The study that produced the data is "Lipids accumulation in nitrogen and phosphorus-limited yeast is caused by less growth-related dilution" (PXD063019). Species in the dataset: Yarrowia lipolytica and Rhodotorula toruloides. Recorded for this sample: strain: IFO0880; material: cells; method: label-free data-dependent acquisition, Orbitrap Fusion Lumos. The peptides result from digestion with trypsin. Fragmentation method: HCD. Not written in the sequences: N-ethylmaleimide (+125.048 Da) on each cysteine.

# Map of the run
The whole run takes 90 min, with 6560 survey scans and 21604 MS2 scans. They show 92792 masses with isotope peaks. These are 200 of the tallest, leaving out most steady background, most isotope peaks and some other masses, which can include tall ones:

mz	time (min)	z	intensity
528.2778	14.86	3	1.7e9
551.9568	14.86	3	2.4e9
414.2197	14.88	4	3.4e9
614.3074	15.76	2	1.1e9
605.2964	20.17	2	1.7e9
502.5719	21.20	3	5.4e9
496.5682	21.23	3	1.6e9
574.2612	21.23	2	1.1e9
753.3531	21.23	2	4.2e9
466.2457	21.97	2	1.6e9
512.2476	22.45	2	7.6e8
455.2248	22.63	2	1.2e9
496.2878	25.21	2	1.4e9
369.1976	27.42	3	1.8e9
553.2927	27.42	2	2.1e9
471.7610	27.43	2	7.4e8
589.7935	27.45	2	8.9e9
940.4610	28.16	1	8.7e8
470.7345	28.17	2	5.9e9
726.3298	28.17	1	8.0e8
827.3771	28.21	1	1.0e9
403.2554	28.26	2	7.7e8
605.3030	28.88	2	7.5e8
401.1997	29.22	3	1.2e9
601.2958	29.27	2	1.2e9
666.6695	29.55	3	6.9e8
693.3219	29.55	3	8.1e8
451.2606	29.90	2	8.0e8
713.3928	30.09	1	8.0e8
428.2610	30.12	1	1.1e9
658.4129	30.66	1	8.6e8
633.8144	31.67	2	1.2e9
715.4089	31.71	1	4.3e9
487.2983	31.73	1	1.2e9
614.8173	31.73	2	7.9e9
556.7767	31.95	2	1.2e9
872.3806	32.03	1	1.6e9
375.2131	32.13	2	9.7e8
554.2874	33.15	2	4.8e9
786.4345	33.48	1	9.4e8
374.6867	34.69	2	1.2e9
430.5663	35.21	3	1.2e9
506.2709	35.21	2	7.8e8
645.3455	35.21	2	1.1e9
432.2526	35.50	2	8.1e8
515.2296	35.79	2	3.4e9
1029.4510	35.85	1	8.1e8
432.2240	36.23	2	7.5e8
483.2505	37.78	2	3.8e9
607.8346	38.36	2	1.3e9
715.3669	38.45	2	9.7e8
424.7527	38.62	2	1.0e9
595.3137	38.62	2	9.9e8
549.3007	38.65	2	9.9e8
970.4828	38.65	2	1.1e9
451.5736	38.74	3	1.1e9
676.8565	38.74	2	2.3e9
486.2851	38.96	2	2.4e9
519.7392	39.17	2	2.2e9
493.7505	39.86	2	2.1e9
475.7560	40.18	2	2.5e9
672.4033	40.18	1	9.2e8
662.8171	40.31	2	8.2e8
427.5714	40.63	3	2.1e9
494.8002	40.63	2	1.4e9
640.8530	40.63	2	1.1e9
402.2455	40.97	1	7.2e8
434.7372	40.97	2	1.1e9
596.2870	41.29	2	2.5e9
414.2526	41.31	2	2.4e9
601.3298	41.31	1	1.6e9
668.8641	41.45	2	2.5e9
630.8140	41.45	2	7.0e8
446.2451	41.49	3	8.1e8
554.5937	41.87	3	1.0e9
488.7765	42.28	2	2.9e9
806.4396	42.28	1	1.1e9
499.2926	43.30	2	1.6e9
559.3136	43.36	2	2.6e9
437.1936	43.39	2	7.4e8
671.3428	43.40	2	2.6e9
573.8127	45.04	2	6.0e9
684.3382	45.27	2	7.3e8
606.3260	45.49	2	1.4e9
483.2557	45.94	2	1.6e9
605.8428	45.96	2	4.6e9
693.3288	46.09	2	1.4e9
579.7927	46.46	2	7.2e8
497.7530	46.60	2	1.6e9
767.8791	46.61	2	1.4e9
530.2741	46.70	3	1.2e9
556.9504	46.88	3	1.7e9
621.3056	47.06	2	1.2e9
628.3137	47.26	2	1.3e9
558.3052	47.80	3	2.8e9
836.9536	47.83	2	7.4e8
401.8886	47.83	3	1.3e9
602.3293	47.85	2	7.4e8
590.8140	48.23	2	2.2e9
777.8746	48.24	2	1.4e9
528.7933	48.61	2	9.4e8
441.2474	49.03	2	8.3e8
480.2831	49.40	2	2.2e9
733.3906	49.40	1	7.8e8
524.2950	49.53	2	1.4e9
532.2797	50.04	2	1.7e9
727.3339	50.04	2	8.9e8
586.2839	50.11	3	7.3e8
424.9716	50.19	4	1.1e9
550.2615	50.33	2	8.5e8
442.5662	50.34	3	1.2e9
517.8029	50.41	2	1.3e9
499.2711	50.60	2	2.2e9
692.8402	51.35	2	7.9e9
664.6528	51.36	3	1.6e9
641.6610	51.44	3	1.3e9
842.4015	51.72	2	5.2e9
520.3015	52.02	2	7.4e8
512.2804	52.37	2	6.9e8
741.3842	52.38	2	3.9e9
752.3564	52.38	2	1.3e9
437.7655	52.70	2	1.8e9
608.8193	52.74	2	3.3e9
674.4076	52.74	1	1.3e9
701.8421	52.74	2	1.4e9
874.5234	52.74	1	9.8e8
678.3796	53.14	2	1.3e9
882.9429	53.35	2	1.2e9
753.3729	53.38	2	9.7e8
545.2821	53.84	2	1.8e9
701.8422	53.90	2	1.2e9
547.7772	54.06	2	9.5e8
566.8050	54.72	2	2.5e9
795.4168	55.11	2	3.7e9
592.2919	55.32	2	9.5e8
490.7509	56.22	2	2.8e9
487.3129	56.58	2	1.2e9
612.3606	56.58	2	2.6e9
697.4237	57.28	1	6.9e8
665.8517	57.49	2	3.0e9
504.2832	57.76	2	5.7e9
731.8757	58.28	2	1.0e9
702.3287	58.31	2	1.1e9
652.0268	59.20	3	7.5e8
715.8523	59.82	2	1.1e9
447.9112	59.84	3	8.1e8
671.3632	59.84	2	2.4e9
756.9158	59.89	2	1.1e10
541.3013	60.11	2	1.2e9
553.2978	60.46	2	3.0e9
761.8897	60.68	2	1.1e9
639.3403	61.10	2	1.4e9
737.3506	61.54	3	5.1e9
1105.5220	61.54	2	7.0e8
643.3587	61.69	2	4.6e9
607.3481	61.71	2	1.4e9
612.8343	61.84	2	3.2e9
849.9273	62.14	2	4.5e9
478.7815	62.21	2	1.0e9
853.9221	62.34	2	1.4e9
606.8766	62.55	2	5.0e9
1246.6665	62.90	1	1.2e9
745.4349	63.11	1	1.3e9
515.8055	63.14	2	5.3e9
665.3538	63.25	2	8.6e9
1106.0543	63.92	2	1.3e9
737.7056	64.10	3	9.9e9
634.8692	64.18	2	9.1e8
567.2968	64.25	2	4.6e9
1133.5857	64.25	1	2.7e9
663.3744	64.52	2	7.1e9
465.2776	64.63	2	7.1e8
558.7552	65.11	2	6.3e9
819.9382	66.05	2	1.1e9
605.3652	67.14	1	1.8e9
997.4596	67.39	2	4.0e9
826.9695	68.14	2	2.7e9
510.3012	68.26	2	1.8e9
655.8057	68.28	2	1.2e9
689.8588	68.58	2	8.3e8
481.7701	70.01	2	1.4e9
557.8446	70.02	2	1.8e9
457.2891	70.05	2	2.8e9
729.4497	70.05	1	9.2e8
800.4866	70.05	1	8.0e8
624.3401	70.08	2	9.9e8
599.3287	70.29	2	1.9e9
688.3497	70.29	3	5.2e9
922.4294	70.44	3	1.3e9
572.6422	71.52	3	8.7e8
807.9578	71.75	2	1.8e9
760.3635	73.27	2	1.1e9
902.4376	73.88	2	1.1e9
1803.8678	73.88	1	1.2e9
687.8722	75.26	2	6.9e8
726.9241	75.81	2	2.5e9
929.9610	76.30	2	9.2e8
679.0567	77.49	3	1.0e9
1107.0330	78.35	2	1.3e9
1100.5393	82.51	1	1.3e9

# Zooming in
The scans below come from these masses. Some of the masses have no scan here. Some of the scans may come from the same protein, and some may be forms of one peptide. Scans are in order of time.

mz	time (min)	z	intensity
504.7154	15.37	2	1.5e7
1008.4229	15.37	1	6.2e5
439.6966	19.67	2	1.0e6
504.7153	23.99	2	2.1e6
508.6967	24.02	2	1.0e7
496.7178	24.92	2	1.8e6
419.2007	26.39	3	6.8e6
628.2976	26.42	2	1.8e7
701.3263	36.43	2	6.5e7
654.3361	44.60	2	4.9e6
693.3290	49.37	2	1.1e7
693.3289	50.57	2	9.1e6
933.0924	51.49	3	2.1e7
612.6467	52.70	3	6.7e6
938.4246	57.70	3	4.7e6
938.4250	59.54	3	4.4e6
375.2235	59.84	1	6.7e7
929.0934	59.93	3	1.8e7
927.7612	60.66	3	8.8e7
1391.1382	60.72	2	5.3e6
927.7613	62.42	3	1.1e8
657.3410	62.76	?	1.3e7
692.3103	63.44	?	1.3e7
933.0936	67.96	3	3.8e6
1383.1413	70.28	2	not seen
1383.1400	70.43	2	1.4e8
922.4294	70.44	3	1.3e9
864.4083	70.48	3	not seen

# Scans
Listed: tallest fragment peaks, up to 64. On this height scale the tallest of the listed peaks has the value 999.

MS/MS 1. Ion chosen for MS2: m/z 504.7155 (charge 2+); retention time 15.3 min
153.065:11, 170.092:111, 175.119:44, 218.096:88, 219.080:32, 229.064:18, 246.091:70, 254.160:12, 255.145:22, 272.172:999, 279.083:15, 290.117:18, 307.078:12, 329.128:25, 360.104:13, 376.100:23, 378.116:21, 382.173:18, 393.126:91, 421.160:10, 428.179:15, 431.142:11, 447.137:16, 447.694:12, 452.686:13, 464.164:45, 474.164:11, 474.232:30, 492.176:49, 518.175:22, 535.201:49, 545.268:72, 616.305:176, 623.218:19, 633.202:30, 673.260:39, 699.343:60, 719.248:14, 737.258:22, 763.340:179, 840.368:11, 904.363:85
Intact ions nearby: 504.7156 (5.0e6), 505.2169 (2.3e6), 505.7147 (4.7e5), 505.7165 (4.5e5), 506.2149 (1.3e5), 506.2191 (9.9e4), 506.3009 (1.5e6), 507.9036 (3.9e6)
Sequence: NMM[+15.9949]AASDPR (99%)
Peak identities:
175.12	y1
218.10	a2
219.08	internal-M[+15.9949]A
229.06	b2-NH3
246.09	b2
254.16	y2-H2O
255.15	y2-NH3
272.17	y2
279.08	internal-MM[+15.9949]
290.12	internal-M[+15.9949]AA
329.13	b3-CH4SO
376.10	b3-NH3
382.17	y7²⁺
393.13	b3
421.16	internal-MM[+15.9949]AA
447.14	b4-NH3
447.69	y8²⁺
464.16	b4
474.23	y4
518.18	b5-NH3
535.20	b5
545.27	y5
616.31	y6
673.26	b7-CH4SO
699.34	y7-CH4SO
719.25	b7-H2O
737.26	b7
763.34	y7

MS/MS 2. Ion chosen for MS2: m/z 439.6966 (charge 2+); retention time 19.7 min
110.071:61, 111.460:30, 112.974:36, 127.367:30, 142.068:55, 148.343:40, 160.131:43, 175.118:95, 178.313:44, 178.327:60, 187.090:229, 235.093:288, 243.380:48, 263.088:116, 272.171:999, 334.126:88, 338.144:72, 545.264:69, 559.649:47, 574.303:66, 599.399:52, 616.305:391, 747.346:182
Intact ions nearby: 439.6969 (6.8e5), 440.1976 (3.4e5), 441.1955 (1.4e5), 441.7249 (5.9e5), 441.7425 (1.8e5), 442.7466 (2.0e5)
Compared with scan 1, this peptide measures about 130.04 Da lighter. Recurring here: that scan's y1, y2, y5 and y6. Moved by the same mass: that scan's b3 to 263.09 (b2 here), b4 to 334.13 (b3 here).
Sequence: MMAASDPR (99%)
Peak identities:
175.12	y1
235.09	a2
263.09	b2
272.17	y2
334.13	b3
545.26	y5
616.31	y6
747.35	y7

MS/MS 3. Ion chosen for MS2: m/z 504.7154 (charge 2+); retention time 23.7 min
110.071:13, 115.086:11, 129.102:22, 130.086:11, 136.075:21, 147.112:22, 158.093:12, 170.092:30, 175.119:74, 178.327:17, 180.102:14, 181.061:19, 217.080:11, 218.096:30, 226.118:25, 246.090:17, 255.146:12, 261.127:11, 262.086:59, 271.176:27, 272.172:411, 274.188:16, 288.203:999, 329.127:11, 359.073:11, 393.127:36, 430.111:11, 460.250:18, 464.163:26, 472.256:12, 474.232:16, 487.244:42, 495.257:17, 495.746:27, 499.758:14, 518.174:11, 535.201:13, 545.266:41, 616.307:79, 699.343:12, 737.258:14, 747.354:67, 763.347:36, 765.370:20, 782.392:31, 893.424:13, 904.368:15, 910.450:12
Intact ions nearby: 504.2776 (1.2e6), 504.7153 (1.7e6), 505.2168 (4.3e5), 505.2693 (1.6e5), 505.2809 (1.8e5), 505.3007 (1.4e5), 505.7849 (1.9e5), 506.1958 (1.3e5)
Same precursor as scan 1, but 8 min later. A modification may sit on another residue here, which would move the fragments between the two sites. Recurring here: scan 1's b4, b5, b7, y1, y2, y4, y5 and y6.
Sequence: NM[+15.9949]MAASDPR (60%) or NMM[+15.9949]AASDPR (40%)
Too few site-determining ions to place the modification firmly.
Peak identities under the best match:
158.09	y1-NH3
175.12	y1
255.15	y2-NH3
262.09	b2
272.17	y2
329.13	b3-CH4SO
393.13	b3
464.16	b4
474.23	y4
518.17	b5-NH3
535.20	b5
545.27	y5
616.31	y6
737.26	b7
747.35	y7

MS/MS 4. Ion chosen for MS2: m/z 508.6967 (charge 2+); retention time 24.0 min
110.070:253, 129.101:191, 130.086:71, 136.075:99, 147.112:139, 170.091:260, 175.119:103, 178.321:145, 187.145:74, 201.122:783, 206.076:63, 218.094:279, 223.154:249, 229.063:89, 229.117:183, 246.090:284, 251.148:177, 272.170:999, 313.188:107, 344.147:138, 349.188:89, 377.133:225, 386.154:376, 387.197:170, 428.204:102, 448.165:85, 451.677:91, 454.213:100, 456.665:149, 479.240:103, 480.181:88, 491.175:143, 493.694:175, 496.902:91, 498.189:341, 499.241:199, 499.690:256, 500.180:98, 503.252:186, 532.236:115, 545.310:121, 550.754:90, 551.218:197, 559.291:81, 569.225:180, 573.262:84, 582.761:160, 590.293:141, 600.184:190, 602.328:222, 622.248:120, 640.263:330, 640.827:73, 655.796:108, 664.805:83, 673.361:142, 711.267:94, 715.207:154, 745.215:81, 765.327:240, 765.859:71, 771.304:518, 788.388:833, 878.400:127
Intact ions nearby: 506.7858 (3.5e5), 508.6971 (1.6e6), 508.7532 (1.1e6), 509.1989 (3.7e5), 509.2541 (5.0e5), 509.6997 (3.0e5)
Compared with scan 1, the neutral mass is about 7.96 Da heavier. Shared peaks include that scan's b2, y1 and y2. Shifted by that mass, divided by the ion's charge: that scan's b7 to 745.22, y7 to 771.30, y7²⁺ to 386.15, y8²⁺ to 451.68.
Sequence: NMMAASDPR + an aluminium ion in place of three protons (+23.958 Da) (site open) (90%)
Peak identities:
175.12	y1
218.09	a2
229.06	b2-NH3
246.09	b2
272.17	y2
377.13	b3
386.15	y7²⁺
448.17	b4
451.68	y8²⁺
480.18	y4-H2O
498.19	y4
499.69	parent-H2O²⁺
500.18	parent-NH3²⁺
551.22	y5-H2O
569.23	y5
622.25	y6-H2O
640.26	y6
745.22	b7
771.30	y7

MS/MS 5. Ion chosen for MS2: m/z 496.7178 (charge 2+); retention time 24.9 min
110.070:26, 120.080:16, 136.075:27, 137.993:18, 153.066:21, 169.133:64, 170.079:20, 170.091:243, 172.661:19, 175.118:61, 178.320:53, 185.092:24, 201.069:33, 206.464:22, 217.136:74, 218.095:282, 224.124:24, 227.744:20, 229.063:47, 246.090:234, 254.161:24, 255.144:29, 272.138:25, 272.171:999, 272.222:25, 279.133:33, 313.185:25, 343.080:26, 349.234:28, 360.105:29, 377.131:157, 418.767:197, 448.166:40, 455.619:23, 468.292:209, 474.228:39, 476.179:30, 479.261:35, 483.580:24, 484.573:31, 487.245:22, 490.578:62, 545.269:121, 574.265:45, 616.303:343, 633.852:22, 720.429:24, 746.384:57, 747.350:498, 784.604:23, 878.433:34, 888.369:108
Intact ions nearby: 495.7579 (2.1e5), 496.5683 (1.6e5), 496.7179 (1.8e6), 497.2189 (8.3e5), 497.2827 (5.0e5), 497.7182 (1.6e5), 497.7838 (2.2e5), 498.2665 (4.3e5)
Relative to scan 1, this peptide measures about 16.00 Da lighter. Shared peaks include that scan's b2, y1, y2, y4, y5 and y6. Shifted by that mass: scan 1's b3 to 377.13, b4 to 448.17, y7 to 747.35.
Sequence: NMMAASDPR (99%)
Peak identities:
175.12	y1
218.10	a2
229.06	b2-NH3
246.09	b2
254.16	y2-H2O
255.14	y2-NH3
272.17	y2
360.11	b3-NH3
377.13	b3
448.17	b4
474.23	y4
545.27	y5
616.30	y6
747.35	y7

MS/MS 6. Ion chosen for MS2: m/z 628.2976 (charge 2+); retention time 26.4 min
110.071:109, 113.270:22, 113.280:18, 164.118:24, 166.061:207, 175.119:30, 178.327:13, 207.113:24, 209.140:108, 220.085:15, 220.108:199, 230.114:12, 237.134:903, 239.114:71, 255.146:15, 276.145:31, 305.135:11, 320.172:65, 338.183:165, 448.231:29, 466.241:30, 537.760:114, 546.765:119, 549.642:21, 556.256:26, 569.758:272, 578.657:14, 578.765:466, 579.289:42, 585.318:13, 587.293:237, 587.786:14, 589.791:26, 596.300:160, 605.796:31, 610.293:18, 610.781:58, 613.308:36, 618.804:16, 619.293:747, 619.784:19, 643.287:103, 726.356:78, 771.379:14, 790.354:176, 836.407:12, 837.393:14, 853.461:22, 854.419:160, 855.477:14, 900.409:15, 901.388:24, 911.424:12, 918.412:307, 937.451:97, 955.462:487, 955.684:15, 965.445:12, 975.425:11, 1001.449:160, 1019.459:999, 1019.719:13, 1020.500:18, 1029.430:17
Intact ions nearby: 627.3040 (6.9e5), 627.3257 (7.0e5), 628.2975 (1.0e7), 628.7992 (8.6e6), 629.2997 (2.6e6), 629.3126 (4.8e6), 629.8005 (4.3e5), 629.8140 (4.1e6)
Sequence: VHTQFSAM[+15.9949]YR (99%)
Peak identities:
110.07	imm H
175.12	y1
209.14	a2
230.11	internal-TQ
237.13	b2
239.11	internal-HT
320.17	b3-H2O
338.18	b3
448.23	b4-H2O
466.24	b4
546.77	y9-CH4SO²⁺
556.26	y4
569.76	y9-H2O²⁺
578.77	y9²⁺
579.29	y5-CH4SO
585.32	a5
596.30	parent-CH4SO²⁺
613.31	b5
619.29	parent-H2O²⁺
619.78	parent-NH3²⁺
643.29	y5
726.36	y6-CH4SO
771.38	b7
790.35	y6
854.42	y7-CH4SO
900.41	b8-H2O
901.39	b8-NH3
918.41	b8
955.46	y8-CH4SO
1001.45	y8-H2O
1019.46	y8

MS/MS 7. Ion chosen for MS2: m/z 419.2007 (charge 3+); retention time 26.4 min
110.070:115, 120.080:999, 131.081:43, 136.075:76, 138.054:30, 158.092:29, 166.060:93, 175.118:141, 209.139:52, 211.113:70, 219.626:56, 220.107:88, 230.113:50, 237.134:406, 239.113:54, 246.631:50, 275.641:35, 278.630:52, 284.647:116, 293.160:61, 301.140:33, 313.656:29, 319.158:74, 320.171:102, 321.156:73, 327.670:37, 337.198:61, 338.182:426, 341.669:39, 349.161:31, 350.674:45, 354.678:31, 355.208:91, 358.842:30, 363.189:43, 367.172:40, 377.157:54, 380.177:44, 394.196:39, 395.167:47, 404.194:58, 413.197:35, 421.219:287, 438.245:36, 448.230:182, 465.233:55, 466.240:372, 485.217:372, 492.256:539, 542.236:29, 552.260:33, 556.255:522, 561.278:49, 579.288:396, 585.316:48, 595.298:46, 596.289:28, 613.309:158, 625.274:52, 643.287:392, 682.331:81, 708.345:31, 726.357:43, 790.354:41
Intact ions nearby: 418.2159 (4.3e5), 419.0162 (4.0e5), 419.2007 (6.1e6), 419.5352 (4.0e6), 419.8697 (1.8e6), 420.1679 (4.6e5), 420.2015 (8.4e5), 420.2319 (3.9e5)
Same neutral mass as scan 6, at another charge and at about the same time. Shared peaks include that scan's b2, b3, b4, b5, y1, y4, y5 and y6.
Sequence: VHTQFSAM[+15.9949]YR (99%)
Peak identities:
110.07	imm H
120.08	imm F
136.08	imm Y
158.09	y1-NH3
175.12	y1
209.14	a2
230.11	internal-TQ
237.13	b2
239.11	internal-HT
246.63	y4-CH4SO²⁺
278.63	y4²⁺
320.17	b3-H2O
321.16	y2-NH3
338.18	b3
341.67	b6-H2O²⁺
349.16	internal-HTQ-H2O
350.67	b6²⁺
367.17	internal-HTQ
413.20	parent-H2O³⁺
421.22	y3-CH4SO
438.25	a4
448.23	b4-H2O
466.24	b4
485.22	y3
492.26	y4-CH4SO
556.26	y4
579.29	y5-CH4SO
585.32	a5
595.30	b5-H2O
613.31	b5
625.27	y5-H2O
643.29	y5
682.33	b6-H2O
726.36	y6-CH4SO
790.35	y6

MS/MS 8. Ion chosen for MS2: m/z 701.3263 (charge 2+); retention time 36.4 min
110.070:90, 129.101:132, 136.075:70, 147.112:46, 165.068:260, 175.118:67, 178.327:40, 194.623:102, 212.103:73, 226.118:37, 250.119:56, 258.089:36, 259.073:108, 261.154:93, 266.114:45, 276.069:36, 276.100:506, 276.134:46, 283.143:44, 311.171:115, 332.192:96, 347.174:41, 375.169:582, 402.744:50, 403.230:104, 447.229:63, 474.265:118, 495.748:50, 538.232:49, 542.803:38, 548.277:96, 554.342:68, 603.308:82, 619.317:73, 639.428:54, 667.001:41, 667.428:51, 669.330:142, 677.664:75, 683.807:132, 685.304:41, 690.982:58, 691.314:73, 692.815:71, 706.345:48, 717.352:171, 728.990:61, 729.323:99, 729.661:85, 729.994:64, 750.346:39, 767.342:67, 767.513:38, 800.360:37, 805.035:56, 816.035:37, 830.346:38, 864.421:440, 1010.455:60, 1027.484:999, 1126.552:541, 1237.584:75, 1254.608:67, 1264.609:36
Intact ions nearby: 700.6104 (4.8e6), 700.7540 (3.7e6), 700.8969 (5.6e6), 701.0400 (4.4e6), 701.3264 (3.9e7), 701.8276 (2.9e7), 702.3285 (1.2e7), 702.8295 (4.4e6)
Sequence: M[+15.9949]QVYFNEAAANK (99%)
Peak identities:
129.10	y1-H2O
136.08	imm Y
147.11	y1
212.10	b2-CH4SO
258.09	b2-H2O
259.07	b2-NH3
261.15	y2
276.10	b2
311.17	b3-CH4SO
332.19	y3
347.17	a3
375.17	b3
403.23	y4
474.27	y5
538.23	b4
603.31	y6
669.33	parent-CH4SO²⁺
685.30	b5
692.82	parent-NH3²⁺
717.35	y7
864.42	y8
1010.46	y9-NH3
1027.48	y9
1126.55	y10
1237.58	y11-NH3
1254.61	y11

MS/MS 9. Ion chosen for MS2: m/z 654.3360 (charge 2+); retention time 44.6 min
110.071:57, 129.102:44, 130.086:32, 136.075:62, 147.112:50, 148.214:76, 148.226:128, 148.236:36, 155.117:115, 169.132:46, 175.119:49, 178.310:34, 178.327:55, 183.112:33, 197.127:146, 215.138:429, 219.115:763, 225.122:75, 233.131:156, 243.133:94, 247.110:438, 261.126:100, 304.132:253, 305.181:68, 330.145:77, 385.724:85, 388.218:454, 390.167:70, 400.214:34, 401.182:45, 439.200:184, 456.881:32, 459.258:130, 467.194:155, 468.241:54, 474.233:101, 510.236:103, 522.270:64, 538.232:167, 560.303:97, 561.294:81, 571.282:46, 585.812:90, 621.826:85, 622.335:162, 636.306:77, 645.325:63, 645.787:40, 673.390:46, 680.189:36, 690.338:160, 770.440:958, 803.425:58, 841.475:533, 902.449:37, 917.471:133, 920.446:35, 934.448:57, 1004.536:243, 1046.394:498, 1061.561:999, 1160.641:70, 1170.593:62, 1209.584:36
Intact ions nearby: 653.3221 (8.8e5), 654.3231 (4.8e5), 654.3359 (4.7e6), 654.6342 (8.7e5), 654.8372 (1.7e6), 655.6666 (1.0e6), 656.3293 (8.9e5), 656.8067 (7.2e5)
Sequence: M[+15.9949]VGYAPLTAPGSK (99%)
Peak identities:
129.10	y1-H2O
130.09	y1-NH3
136.08	imm Y
147.11	y1
183.11	b2-CH4SO
197.13	internal-LT-H2O
215.14	internal-LT
219.12	a2
247.11	b2
304.13	b3
385.72	y8²⁺
388.22	y4
439.20	a4
459.26	y5
467.19	b4
474.23	b5-CH4SO
510.24	a5
538.23	b5
560.30	y6
571.28	b6-CH4SO
622.34	parent-CH4SO²⁺
645.33	parent-H2O²⁺
673.39	y7
770.44	y8
841.48	y9
902.45	b9-H2O
920.45	b9
1004.54	y10
1061.56	y11

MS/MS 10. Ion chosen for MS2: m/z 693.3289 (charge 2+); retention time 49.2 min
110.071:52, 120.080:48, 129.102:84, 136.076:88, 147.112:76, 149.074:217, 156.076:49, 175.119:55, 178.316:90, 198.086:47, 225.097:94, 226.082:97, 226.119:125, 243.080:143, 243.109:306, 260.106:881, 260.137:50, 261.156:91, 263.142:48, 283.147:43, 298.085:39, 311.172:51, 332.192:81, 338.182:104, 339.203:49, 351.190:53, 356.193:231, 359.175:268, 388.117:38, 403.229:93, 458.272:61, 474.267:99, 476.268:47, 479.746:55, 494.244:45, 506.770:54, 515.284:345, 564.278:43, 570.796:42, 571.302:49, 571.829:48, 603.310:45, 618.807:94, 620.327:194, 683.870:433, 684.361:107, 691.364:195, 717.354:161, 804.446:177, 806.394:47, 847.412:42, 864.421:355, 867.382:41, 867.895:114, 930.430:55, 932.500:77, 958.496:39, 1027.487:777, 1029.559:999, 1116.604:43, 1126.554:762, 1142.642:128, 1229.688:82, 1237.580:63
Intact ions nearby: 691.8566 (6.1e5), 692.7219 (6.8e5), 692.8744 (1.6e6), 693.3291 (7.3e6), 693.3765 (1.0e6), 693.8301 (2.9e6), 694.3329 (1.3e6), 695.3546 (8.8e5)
Relative to scan 8, this peptide measures about 15.99 Da lighter. Shared peaks include that scan's y3, y4, y5, y6, y7, y8, y9 and y10. Moved by the same mass: that scan's b2 to 260.11, b3 to 359.18.
Sequence: MQVYFNEAAANK (99%)
Peak identities:
120.08	imm F
129.10	y1-H2O
136.08	imm Y
147.11	y1
243.08	b2-NH3
260.11	b2
261.16	y2
332.19	y3
359.18	b3
403.23	y4
474.27	y5
603.31	y6
618.81	y11-H2O²⁺
717.35	y7
864.42	y8
1027.49	y9
1126.55	y10
1237.58	y11-NH3

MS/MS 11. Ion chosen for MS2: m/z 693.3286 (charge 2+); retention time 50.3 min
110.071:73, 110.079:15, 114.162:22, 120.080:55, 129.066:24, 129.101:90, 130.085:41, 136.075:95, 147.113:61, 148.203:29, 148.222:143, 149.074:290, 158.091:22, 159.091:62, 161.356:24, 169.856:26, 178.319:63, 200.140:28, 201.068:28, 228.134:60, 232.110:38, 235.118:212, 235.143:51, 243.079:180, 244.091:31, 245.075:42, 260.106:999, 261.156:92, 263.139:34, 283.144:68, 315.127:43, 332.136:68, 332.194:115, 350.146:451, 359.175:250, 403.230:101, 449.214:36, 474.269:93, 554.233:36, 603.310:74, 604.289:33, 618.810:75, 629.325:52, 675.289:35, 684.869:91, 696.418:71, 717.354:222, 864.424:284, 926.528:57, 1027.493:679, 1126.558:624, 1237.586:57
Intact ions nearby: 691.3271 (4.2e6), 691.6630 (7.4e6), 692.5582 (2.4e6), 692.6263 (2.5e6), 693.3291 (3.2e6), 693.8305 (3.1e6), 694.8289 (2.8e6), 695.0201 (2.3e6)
The same precursor as scan 10. The peaks in common include scan 10's y3, y4, y5, y6, y7, y8, y9 and y10.
Sequence: MQVYFNEAAANK (99%)
Peak identities:
120.08	imm F
129.10	y1-H2O
130.09	y1-NH3
136.08	imm Y
147.11	y1
200.14	internal-QV-CO
228.13	internal-QV
232.11	a2
235.14	internal-VY-CO
243.08	b2-NH3
244.09	internal-NE
260.11	b2
261.16	y2
263.14	internal-VY
332.19	y3
359.18	b3
403.23	y4
474.27	y5
603.31	y6
618.81	y11-H2O²⁺
717.35	y7
864.42	y8
1027.49	y9
1126.56	y10
1237.59	y11-NH3

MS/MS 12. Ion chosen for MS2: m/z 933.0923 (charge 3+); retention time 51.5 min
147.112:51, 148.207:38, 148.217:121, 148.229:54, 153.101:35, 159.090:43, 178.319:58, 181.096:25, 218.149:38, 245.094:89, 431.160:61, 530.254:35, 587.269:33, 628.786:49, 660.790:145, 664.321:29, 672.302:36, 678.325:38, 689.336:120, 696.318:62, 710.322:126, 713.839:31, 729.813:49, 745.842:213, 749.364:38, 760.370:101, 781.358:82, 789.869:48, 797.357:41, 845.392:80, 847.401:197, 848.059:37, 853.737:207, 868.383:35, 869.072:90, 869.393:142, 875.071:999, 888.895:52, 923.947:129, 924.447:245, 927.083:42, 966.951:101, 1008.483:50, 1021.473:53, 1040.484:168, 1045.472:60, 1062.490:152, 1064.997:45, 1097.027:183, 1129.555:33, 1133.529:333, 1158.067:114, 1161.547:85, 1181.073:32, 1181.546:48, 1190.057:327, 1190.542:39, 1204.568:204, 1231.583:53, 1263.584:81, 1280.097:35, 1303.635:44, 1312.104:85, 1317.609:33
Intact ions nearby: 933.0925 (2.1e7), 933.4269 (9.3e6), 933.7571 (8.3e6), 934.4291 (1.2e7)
Sequence: SSPM[+15.9949]GELFRPDNM[+15.9949]VAAQSSAGNNWAK (99%)
Peak identities:
147.11	y1
159.09	imm W
218.15	y2
245.09	internal-PM[+15.9949]
431.16	internal-PM[+15.9949]GE
672.30	y6-NH3
689.34	y6
760.37	y7
797.36	b14²⁺
847.40	y8
868.38	b16²⁺
875.07	y24³⁺
888.90	y17²⁺
927.08	parent-H2O³⁺
966.95	y18²⁺
1008.48	y19-CH4SO²⁺
1021.47	b9
1040.48	y19²⁺
1045.47	y10-NH3
1062.49	y10
1097.03	y20²⁺
1133.53	y11
1161.55	y21²⁺
1181.55	y22-NH3²⁺
1190.06	y22²⁺
1204.57	y12
1231.58	y23-CH4SO²⁺
1263.58	y23²⁺
1280.10	y24-CH4SO²⁺
1303.64	y13
1312.10	y24²⁺

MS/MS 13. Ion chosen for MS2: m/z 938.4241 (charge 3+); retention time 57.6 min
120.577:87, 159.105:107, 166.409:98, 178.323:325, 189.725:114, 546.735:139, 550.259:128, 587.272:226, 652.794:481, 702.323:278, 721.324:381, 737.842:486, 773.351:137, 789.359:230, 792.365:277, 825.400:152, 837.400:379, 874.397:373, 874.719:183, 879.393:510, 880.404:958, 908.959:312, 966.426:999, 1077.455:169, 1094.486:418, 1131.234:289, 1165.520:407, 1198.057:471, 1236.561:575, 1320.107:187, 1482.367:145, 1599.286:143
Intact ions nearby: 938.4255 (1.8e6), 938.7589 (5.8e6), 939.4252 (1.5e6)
Sequence: SSPM[+15.9949]GELFRPDNMVAAQSSAGNNW[+31.9898]AK (35%) or something else (65%)
Peak identities:
550.26	y4
721.32	y6
789.36	b14²⁺
792.37	y7
879.39	y8
880.40	y24³⁺
966.43	y9
1077.46	y10-NH3
1094.49	y10
1165.52	y11
1198.06	y22²⁺
1236.56	y12
1320.11	y24²⁺

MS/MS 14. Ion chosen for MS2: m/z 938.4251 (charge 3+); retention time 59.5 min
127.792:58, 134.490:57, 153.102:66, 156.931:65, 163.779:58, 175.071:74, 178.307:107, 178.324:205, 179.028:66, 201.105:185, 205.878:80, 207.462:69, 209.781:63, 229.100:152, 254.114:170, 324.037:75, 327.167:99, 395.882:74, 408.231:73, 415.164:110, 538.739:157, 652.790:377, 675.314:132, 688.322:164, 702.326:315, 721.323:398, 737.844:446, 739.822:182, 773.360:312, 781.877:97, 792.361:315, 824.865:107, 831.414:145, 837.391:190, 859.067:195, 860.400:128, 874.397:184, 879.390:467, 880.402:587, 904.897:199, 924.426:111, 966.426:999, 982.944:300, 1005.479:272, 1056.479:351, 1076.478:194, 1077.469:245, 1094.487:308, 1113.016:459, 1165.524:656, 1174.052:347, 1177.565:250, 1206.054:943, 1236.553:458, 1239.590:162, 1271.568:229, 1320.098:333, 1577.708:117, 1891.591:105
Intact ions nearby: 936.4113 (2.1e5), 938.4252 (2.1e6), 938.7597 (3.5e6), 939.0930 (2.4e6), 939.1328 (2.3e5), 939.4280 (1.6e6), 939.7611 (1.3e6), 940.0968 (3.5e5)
Relative to scan 12, the neutral mass is about 16.00 Da heavier. Shifted by that mass, divided by the ion's charge: that scan's y23²⁺ to 1271.57, y24²⁺ to 1320.10, y24³⁺ to 880.40.
Sequence: SSPMGELFRPDNM[+15.9949]VAAQSSAGNNW[+31.9898]AK (80%) or something else (20%)
Peak identities:
175.07	b2
201.11	internal-PM-CO
229.10	internal-PM
254.11	b3-H2O
415.16	internal-PMGE
538.74	y10-H2O²⁺
675.31	internal-PMGELF
721.32	y6
739.82	b13²⁺
792.36	y7
824.87	b15²⁺
860.40	b16²⁺
879.39	y8
880.40	y24³⁺
904.90	y17²⁺
924.43	b17²⁺
966.43	y9
982.94	y18²⁺
1005.48	b9
1056.48	y19²⁺
1076.48	y10-H2O
1077.47	y10-NH3
1094.49	y10
1113.02	y20²⁺
1165.52	y11
1174.05	y22-CH4SO²⁺
1206.05	y22²⁺
1236.55	y12
1271.57	y23²⁺
1320.10	y24²⁺
1577.71	b14

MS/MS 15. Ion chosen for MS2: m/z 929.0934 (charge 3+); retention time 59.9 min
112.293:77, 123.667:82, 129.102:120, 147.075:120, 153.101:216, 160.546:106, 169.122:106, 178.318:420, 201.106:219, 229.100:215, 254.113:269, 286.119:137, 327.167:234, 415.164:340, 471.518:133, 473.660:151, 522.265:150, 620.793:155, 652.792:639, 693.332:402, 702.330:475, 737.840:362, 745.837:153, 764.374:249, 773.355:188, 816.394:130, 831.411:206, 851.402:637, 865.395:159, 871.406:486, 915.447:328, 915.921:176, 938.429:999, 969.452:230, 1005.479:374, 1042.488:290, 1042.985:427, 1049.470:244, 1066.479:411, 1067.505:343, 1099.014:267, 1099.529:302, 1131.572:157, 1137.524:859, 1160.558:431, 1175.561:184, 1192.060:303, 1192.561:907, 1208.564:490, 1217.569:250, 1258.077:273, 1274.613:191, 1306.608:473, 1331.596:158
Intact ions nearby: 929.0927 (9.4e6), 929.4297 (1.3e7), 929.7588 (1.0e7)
Sequence: SSPMGELFRPDNM[+15.9949]VAAQSSAGNNW[+3.9949]AK (85%) or something else (15%)
Peak identities:
129.10	y1-H2O
147.08	a2
201.11	internal-PM-CO
229.10	internal-PM
254.11	b3-H2O
286.12	internal-PMG
415.16	internal-PMGE
522.27	y4
693.33	y6
764.37	y7
851.40	y8
915.92	b17-NH3²⁺
938.43	y9
1005.48	b9
1042.49	y19²⁺
1042.99	y19²⁺ 13C
1049.47	y10-NH3
1066.48	y10
1099.01	y20²⁺
1137.52	y11
1192.06	y22²⁺
1208.56	y12
1217.57	b11
1331.60	b12

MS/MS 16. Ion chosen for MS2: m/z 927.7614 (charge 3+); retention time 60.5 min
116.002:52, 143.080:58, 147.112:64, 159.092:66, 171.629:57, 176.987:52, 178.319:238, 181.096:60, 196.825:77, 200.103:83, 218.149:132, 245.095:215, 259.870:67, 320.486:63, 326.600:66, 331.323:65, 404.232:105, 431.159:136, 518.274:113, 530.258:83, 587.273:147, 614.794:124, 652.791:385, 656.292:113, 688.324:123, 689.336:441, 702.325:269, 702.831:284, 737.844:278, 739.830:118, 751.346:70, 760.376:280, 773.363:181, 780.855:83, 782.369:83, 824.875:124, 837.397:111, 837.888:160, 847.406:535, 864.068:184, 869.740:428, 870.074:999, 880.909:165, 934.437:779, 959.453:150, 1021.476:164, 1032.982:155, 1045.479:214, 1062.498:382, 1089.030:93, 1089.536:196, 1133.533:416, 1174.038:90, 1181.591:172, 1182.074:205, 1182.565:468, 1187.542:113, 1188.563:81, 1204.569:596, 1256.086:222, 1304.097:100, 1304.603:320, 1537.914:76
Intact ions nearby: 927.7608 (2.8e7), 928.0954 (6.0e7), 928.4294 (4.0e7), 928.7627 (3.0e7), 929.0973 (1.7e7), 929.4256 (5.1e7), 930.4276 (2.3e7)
Against scan 12, this peptide measures about 15.99 Da lighter. Shared peaks include scan 12's y1, y2, y6, y7, y8, y10, y11 and y12. Moved by the same mass, divided by the ion's charge: that scan's y17²⁺ to 880.91, y20²⁺ to 1089.03, y22²⁺ to 1182.07, y24²⁺ to 1304.10, y24³⁺ to 869.74.
Sequence: SSPM[+15.9949]GELFRPDNMVAAQSSAGNNWAK (99%)
Peak identities:
143.08	internal-AA
147.11	y1
159.09	imm W
200.10	internal-AQ
218.15	y2
245.10	internal-PM[+15.9949]
404.23	y3
431.16	internal-PM[+15.9949]GE
518.27	y4
689.34	y6
739.83	b13²⁺
760.38	y7
780.86	b14-NH3²⁺
824.88	b15²⁺
847.41	y8
869.74	y24³⁺
870.07	y24³⁺ 13C
880.91	y17²⁺
934.44	y9
1021.48	b9
1045.48	y10-NH3
1062.50	y10
1089.03	y20²⁺
1089.54	y20²⁺ 13C
1133.53	y11
1182.07	y22²⁺
1182.57	y22²⁺ 13C
1187.54	y12-NH3
1204.57	y12
1304.10	y24²⁺

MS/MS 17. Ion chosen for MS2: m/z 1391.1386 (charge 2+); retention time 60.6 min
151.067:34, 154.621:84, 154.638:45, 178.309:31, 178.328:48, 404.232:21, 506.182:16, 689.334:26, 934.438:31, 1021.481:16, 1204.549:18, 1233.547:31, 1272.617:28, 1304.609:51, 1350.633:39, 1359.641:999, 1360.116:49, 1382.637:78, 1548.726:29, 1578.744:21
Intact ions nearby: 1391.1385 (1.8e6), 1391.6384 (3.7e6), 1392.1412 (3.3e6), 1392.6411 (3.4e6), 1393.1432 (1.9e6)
The same neutral mass as scan 16, at another charge and at about the same time. Shared peaks include that scan's b9, y3, y6, y9 and y12.
Sequence: SSPM[+15.9949]GELFRPDNMVAAQSSAGNNWAK (60%) or something else (40%)
Peak identities:
404.23	y3
689.33	y6
934.44	y9
1021.48	b9
1204.55	y12
1233.55	b11
1382.64	parent-NH3²⁺
1548.73	y15

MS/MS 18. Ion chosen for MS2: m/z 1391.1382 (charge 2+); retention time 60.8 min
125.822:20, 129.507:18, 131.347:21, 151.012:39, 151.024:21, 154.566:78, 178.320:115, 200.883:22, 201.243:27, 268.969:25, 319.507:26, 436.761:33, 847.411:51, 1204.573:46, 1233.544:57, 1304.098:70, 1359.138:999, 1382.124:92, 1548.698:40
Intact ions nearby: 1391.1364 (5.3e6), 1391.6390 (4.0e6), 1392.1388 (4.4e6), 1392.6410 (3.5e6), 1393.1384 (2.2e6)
The same neutral mass as scan 16, at another charge and at about the same time. Recurring here: scan 16's y8, y12 and y24²⁺.
Sequence: SSPM[+15.9949]GELFRPDNMVAAQSSAGNNWAK (60%) or something else (40%)
Peak identities:
847.41	y8
1204.57	y12
1233.54	b11
1304.10	y24²⁺
1359.14	parent-CH4SO²⁺
1382.12	parent-H2O²⁺
1548.70	y15

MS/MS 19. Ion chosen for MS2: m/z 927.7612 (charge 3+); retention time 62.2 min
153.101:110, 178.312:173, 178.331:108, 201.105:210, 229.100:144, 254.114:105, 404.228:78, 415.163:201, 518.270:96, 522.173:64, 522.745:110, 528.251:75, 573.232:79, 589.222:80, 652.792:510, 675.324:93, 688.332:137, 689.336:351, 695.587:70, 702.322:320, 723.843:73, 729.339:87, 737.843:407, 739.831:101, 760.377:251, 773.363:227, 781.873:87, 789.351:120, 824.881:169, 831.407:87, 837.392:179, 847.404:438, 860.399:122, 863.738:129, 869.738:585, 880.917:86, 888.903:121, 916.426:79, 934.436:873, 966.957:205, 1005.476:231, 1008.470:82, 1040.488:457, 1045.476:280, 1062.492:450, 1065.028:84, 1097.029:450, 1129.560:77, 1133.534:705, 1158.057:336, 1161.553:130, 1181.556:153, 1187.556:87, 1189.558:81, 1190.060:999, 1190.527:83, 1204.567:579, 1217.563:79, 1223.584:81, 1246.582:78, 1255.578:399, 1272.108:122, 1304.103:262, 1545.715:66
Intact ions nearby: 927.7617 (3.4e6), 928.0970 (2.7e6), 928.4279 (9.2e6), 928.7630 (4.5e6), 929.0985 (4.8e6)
Same precursor as scan 16, but 2 min later. A modification may sit on another residue here, which would move the fragments between the two sites. Recurring here: scan 16's y7, y8, y9, y10, y11, y12, y24²⁺ and y24³⁺.
Sequence: SSPMGELFRPDNM[+15.9949]VAAQSSAGNNWAK (99%)
Peak identities:
201.11	internal-PM-CO
229.10	internal-PM
254.11	b3-H2O
404.23	y3
415.16	internal-PMGE
518.27	y4
522.75	y10-H2O²⁺
528.25	internal-PMGEL
573.23	internal-PDNM[+15.9949]V
589.22	b6
689.34	y6
702.32	b7
739.83	b13²⁺
760.38	y7
789.35	b14²⁺
824.88	b15²⁺
837.39	y23³⁺
847.40	y8
860.40	b16²⁺
869.74	y24³⁺
888.90	y17²⁺
916.43	y9-H2O
934.44	y9
966.96	y18²⁺
1005.48	b9
1040.49	y19²⁺
1045.48	y10-NH3
1062.49	y10
1065.03	y20-CH4SO²⁺
1097.03	y20²⁺
1133.53	y11
1158.06	y22-CH4SO²⁺
1161.55	y21²⁺
1181.56	y22-NH3²⁺
1187.56	y12-NH3
1189.56	a11
1190.06	y22²⁺
1204.57	y12
1217.56	b11
1223.58	y23-CH4SO²⁺
1246.58	y23-H2O²⁺
1255.58	y23²⁺
1272.11	y24-CH4SO²⁺
1304.10	y24²⁺

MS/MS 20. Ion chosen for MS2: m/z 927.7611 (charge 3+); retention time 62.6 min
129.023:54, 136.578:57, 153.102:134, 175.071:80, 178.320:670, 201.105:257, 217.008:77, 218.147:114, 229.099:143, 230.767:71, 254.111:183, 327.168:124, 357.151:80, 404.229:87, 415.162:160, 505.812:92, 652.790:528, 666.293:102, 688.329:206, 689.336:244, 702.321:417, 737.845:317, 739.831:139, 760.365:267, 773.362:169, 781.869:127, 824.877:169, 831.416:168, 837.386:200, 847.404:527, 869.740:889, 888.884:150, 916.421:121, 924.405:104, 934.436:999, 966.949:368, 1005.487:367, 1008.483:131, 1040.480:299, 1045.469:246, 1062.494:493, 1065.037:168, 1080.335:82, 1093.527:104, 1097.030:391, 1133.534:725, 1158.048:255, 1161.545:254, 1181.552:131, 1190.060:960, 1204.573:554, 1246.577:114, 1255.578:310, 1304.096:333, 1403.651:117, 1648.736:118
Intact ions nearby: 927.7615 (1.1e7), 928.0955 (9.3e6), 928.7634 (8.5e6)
The same precursor as scan 19 and at about the same time. Shared peaks include scan 19's y19²⁺, y20²⁺, y21²⁺, y22²⁺, y23²⁺, y23³⁺, y24²⁺ and y24³⁺.
Sequence: SSPMGELFRPDNM[+15.9949]VAAQSSAGNNWAK (99%)
Peak identities:
175.07	b2
201.11	internal-PM-CO
218.15	y2
229.10	internal-PM
254.11	b3-H2O
357.15	internal-AGNN
404.23	y3
415.16	internal-PMGE
689.34	y6
702.32	b7
739.83	b13²⁺
760.37	y7
824.88	b15²⁺
837.39	y23³⁺
847.40	y8
869.74	y24³⁺
916.42	y9-H2O
934.44	y9
966.95	y18²⁺
1005.49	b9
1008.48	y19-CH4SO²⁺
1040.48	y19²⁺
1045.47	y10-NH3
1062.49	y10
1097.03	y20²⁺
1133.53	y11
1161.55	y21²⁺
1181.55	y22-NH3²⁺
1190.06	y22²⁺
1204.57	y12
1246.58	y23-H2O²⁺
1255.58	y23²⁺
1304.10	y24²⁺
1648.74	b15

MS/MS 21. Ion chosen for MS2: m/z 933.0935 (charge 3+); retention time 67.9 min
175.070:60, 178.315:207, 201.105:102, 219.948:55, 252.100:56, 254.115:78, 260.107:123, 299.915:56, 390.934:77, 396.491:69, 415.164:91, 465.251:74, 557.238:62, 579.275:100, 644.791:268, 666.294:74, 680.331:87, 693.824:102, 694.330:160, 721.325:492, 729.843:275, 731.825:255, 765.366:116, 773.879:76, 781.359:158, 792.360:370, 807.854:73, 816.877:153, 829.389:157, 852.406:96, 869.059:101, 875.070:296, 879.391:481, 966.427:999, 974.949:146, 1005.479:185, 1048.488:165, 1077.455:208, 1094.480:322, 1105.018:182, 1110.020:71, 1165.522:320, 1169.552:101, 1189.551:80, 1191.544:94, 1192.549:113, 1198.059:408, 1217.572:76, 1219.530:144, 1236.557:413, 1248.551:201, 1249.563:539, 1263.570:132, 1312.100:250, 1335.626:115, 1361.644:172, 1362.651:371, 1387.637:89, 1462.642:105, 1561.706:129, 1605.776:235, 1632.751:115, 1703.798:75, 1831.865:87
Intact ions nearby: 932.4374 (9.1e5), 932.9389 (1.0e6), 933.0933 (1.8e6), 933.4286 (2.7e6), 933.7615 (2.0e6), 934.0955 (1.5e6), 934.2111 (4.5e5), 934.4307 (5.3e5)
The same precursor as scan 12, but 16 min later. A modification may sit on another residue here, which would move the fragments between the two sites. The peaks in common include that scan's y23²⁺, y24²⁺ and y24³⁺.
Sequence: SSPMGELFRPDNMVAAQSSAGNNW[+31.9898]AK (85%) or something else (15%)
Peak identities:
175.07	b2
254.12	b3-H2O
415.16	internal-PMGE
557.24	internal-PDNMV
666.29	b12²⁺
721.33	y6
731.83	b13²⁺
781.36	b14²⁺
792.36	y7
816.88	b15²⁺
852.41	b16²⁺
875.07	y24³⁺
879.39	y8
966.43	y9
974.95	y18²⁺
1005.48	b9
1048.49	y19²⁺
1077.46	y10-NH3
1094.48	y10
1105.02	y20²⁺
1165.52	y11
1169.55	y21²⁺
1189.55	y22-NH3²⁺
1198.06	y22²⁺
1217.57	b11
1219.53	y12-NH3
1236.56	y12
1263.57	y23²⁺
1312.10	y24²⁺
1335.63	y13
1462.64	b13
1561.71	b14
1632.75	b15
1703.80	b16
1831.87	b17

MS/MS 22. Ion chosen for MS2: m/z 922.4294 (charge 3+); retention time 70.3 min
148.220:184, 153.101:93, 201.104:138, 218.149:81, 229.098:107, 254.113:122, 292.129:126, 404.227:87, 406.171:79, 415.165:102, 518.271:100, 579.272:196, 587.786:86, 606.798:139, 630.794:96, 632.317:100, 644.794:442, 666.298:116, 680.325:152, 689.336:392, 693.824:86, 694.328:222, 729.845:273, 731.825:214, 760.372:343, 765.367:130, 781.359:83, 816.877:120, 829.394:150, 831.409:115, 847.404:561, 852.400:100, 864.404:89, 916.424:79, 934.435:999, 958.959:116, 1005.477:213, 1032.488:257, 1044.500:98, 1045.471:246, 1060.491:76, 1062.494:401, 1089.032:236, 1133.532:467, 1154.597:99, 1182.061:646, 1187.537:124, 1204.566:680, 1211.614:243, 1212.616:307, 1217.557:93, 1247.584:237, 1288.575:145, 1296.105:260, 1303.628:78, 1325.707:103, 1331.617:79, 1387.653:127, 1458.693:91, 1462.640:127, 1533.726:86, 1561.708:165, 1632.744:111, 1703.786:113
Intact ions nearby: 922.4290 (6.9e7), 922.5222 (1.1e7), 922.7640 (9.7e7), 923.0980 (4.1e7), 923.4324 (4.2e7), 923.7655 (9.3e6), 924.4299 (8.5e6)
Relative to scan 20, this peptide measures about 16.00 Da lighter. Recurring here: that scan's y3, y6, y7, y8, y9, y10, y11 and y12. Shifted by that mass, divided by the ion's charge: scan 20's b13²⁺ to 731.83, b15 to 1632.74, b15²⁺ to 816.88, y18²⁺ to 958.96, y19²⁺ to 1032.49.
Sequence: SSPMGELFRPDNMVAAQSSAGNNWAK (99%)
Peak identities:
201.10	internal-PM-CO
218.15	y2
229.10	internal-PM
254.11	b3-H2O
404.23	y3
415.17	internal-PMGE
518.27	y4
632.32	y5
666.30	b12²⁺
689.34	y6
731.83	b13²⁺
760.37	y7
781.36	b14²⁺
816.88	b15²⁺
829.39	y8-H2O
847.40	y8
852.40	b16²⁺
864.40	y24³⁺
916.42	b17²⁺
934.44	y9
958.96	y18²⁺
1005.48	b9
1032.49	y19²⁺
1045.47	y10-NH3
1062.49	y10
1089.03	y20²⁺
1133.53	y11
1182.06	y22²⁺
1187.54	y12-NH3
1204.57	y12
1217.56	b11
1247.58	y23²⁺
1296.11	y24²⁺
1303.63	y13
1462.64	b13
1561.71	b14
1632.74	b15
1703.79	b16

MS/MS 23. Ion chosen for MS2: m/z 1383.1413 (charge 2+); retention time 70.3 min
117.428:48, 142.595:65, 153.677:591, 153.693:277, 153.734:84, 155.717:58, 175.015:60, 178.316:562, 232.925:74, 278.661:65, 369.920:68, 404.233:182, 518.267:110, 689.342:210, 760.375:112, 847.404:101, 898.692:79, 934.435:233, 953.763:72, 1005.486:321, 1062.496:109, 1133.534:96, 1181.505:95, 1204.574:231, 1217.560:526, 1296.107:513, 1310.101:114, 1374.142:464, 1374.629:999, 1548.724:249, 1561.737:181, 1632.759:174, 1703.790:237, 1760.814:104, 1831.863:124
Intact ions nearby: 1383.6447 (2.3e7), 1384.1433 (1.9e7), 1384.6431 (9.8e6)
Same neutral mass as scan 22, in a different charge state and at about the same time. Recurring here: scan 22's y6, y7, y8, y9, y10, y11, y12 and y24²⁺.
Sequence: SSPMGELFRPDNMVAAQSSAGNNWAK (99%)
Peak identities:
404.23	y3
518.27	y4
689.34	y6
760.38	y7
847.40	y8
934.44	y9
1005.49	b9
1062.50	y10
1133.53	y11
1204.57	y12
1217.56	b11
1296.11	y24²⁺
1310.10	b25²⁺
1374.14	parent-H2O²⁺
1374.63	parent-NH3²⁺
1548.72	y15
1561.74	b14
1632.76	b15
1703.79	b16
1760.81	y17
1831.86	b17

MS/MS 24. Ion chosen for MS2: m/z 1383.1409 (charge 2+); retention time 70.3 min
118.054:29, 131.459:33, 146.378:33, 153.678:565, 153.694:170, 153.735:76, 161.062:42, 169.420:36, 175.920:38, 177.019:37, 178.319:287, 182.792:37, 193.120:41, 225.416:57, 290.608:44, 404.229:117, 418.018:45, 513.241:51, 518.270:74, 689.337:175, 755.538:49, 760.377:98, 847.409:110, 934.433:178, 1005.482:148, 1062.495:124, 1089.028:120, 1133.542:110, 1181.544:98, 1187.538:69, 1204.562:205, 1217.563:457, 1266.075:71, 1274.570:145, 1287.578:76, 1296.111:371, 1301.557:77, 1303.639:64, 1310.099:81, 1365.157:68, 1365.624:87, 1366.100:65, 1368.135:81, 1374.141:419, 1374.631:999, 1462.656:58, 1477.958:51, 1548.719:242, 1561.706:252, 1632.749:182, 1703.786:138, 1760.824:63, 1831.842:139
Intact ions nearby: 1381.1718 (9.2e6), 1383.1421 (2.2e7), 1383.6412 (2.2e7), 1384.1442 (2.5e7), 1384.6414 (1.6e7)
Same precursor as scan 23 and at about the same time. Recurring here: that scan's y8, y9, y10, y11, y12, y15, y17 and y24²⁺.
Sequence: SSPMGELFRPDNMVAAQSSAGNNWAK (99%)
Peak identities:
404.23	y3
518.27	y4
689.34	y6
760.38	y7
847.41	y8
934.43	y9
1005.48	b9
1062.50	y10
1089.03	y20²⁺
1133.54	y11
1181.54	b23²⁺
1187.54	y12-NH3
1204.56	y12
1217.56	b11
1274.57	b24²⁺
1296.11	y24²⁺
1303.64	y13
1310.10	b25²⁺
1374.14	parent-H2O²⁺
1374.63	parent-NH3²⁺
1462.66	b13
1548.72	y15
1561.71	b14
1632.75	b15
1703.79	b16
1760.82	y17
1831.84	b17

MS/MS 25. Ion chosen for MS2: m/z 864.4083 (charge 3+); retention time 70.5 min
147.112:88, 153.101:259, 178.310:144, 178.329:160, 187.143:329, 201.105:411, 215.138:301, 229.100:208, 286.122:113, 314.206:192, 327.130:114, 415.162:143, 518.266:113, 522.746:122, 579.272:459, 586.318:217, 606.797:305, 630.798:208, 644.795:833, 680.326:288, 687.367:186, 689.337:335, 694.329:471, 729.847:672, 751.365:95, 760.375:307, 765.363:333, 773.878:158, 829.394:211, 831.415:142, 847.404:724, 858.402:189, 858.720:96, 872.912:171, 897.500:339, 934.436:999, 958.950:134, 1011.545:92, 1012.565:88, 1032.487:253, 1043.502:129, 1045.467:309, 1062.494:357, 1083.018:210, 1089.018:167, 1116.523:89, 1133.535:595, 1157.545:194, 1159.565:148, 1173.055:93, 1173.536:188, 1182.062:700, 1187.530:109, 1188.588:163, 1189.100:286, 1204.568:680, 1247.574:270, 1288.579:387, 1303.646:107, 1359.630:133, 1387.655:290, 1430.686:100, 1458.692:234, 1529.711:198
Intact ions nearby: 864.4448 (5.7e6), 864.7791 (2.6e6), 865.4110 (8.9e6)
Relative to scan 22, the neutral mass is about 174.06 Da lighter. Shared peaks include that scan's y11, y12, y13, y18²⁺, y19²⁺, y20²⁺, y22²⁺ and y23²⁺. Moved by the same mass, divided by the ion's charge: that scan's b9 to 831.42 (b7 here), b11 to 1043.50 (b9 here), b12²⁺ to 579.27 (b10²⁺ here), b13 to 1288.58 (b11 here), b13²⁺ to 644.80 (b11²⁺ here).
Sequence: PMGELFRPDNMVAAQSSAGNNWAK (99%)
Peak identities:
147.11	y1
201.11	a2
229.10	b2
286.12	b3
327.13	internal-PDN
415.16	b4
518.27	y4
522.75	y10-H2O²⁺
579.27	b10²⁺
644.80	b11²⁺
689.34	y6
694.33	b12²⁺
729.85	b13²⁺
760.38	y7
765.36	b14²⁺
829.39	b15²⁺
831.42	b7
847.40	y8
858.40	parent-H2O³⁺
872.91	b16²⁺
934.44	y9
958.95	y18²⁺
1032.49	y19²⁺
1043.50	b9
1045.47	y10-NH3
1062.49	y10
1089.02	y20²⁺
1133.54	y11
1157.55	b10
1173.06	y22-H2O²⁺
1173.54	y22-NH3²⁺
1182.06	y22²⁺
1187.53	b22²⁺
1204.57	y12
1247.57	y23²⁺
1288.58	b11
1303.65	y13
1387.66	b12
1430.69	a13
1458.69	b13
1529.71	b14

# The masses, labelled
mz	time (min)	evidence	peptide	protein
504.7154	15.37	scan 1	NMM[+15.9949]AASDPR	Tubulin beta chain (A0A061BKD4)
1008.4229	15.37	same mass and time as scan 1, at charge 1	NMM[+15.9949]AASDPR	Tubulin beta chain (A0A061BKD4)
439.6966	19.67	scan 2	MMAASDPR	Tubulin beta chain (A0A061BKD4)
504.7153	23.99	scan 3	NM[+15.9949]MAASDPR (site uncertain)	Tubulin beta chain (A0A061BKD4)
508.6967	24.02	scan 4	NMMAASDPR plus an aluminium ion in place of three protons (+23.958 Da), site not determined	Tubulin beta chain (A0A061BKD4)
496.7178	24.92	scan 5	NMMAASDPR	Tubulin beta chain (A0A061BKD4)
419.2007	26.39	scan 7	VHTQFSAM[+15.9949]YR	Tubulin beta chain (A0A061BKD4)
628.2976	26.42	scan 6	VHTQFSAM[+15.9949]YR	Tubulin beta chain (A0A061BKD4)
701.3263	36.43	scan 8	M[+15.9949]QVYFNEAAANK	Tubulin beta chain (A0A061BKD4)
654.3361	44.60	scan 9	M[+15.9949]VGYAPLTAPGSK	Tubulin beta chain (A0A061BKD4)
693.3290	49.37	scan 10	MQVYFNEAAANK	Tubulin beta chain (A0A061BKD4)
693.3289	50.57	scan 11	MQVYFNEAAANK	Tubulin beta chain (A0A061BKD4)
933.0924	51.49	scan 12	SSPM[+15.9949]GELFRPDNM[+15.9949]VAAQSSAGNNWAK	Tubulin beta chain (A0A061BKD4)
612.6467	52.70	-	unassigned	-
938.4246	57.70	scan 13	SSPM[+15.9949]GELFRPDNMVAAQSSAGNNW[+31.9898]AK (only a guess)	Tubulin beta chain (A0A061BKD4), if the peptide is right
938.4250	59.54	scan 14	SSPMGELFRPDNM[+15.9949]VAAQSSAGNNW[+31.9898]AK (uncertain)	Tubulin beta chain (A0A061BKD4), if the peptide is right
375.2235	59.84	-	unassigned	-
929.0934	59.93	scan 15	SSPMGELFRPDNM[+15.9949]VAAQSSAGNNW[+3.9949]AK	Tubulin beta chain (A0A061BKD4)
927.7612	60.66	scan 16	SSPM[+15.9949]GELFRPDNMVAAQSSAGNNWAK	Tubulin beta chain (A0A061BKD4)
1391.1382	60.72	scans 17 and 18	SSPM[+15.9949]GELFRPDNMVAAQSSAGNNWAK (uncertain)	Tubulin beta chain (A0A061BKD4), if the peptide is right
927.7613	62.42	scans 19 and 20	SSPMGELFRPDNM[+15.9949]VAAQSSAGNNWAK	Tubulin beta chain (A0A061BKD4)
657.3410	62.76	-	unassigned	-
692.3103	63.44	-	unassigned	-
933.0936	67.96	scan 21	SSPMGELFRPDNMVAAQSSAGNNW[+31.9898]AK	Tubulin beta chain (A0A061BKD4)
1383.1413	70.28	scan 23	SSPMGELFRPDNMVAAQSSAGNNWAK	Tubulin beta chain (A0A061BKD4)
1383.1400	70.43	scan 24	SSPMGELFRPDNMVAAQSSAGNNWAK	Tubulin beta chain (A0A061BKD4)
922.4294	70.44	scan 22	SSPMGELFRPDNMVAAQSSAGNNWAK	Tubulin beta chain (A0A061BKD4)
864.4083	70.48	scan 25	PMGELFRPDNMVAAQSSAGNNWAK	Tubulin beta chain (A0A061BKD4)

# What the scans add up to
- Scans 1, 2, 3, 4, 5, 6, 7, 8, 9, 10, 11, 12, 15, 16, 19, 20, 21, 22, 23, 24 and 25: 7 peptides of Tubulin beta chain (RHTO0S_14e04038g, A0A061BKD4). These scans cover residues 47-58, 78-103, 267-279, 298-306 and 381-390 of its 455 residues. Scans 13, 14, 17 and 18 may belong here too.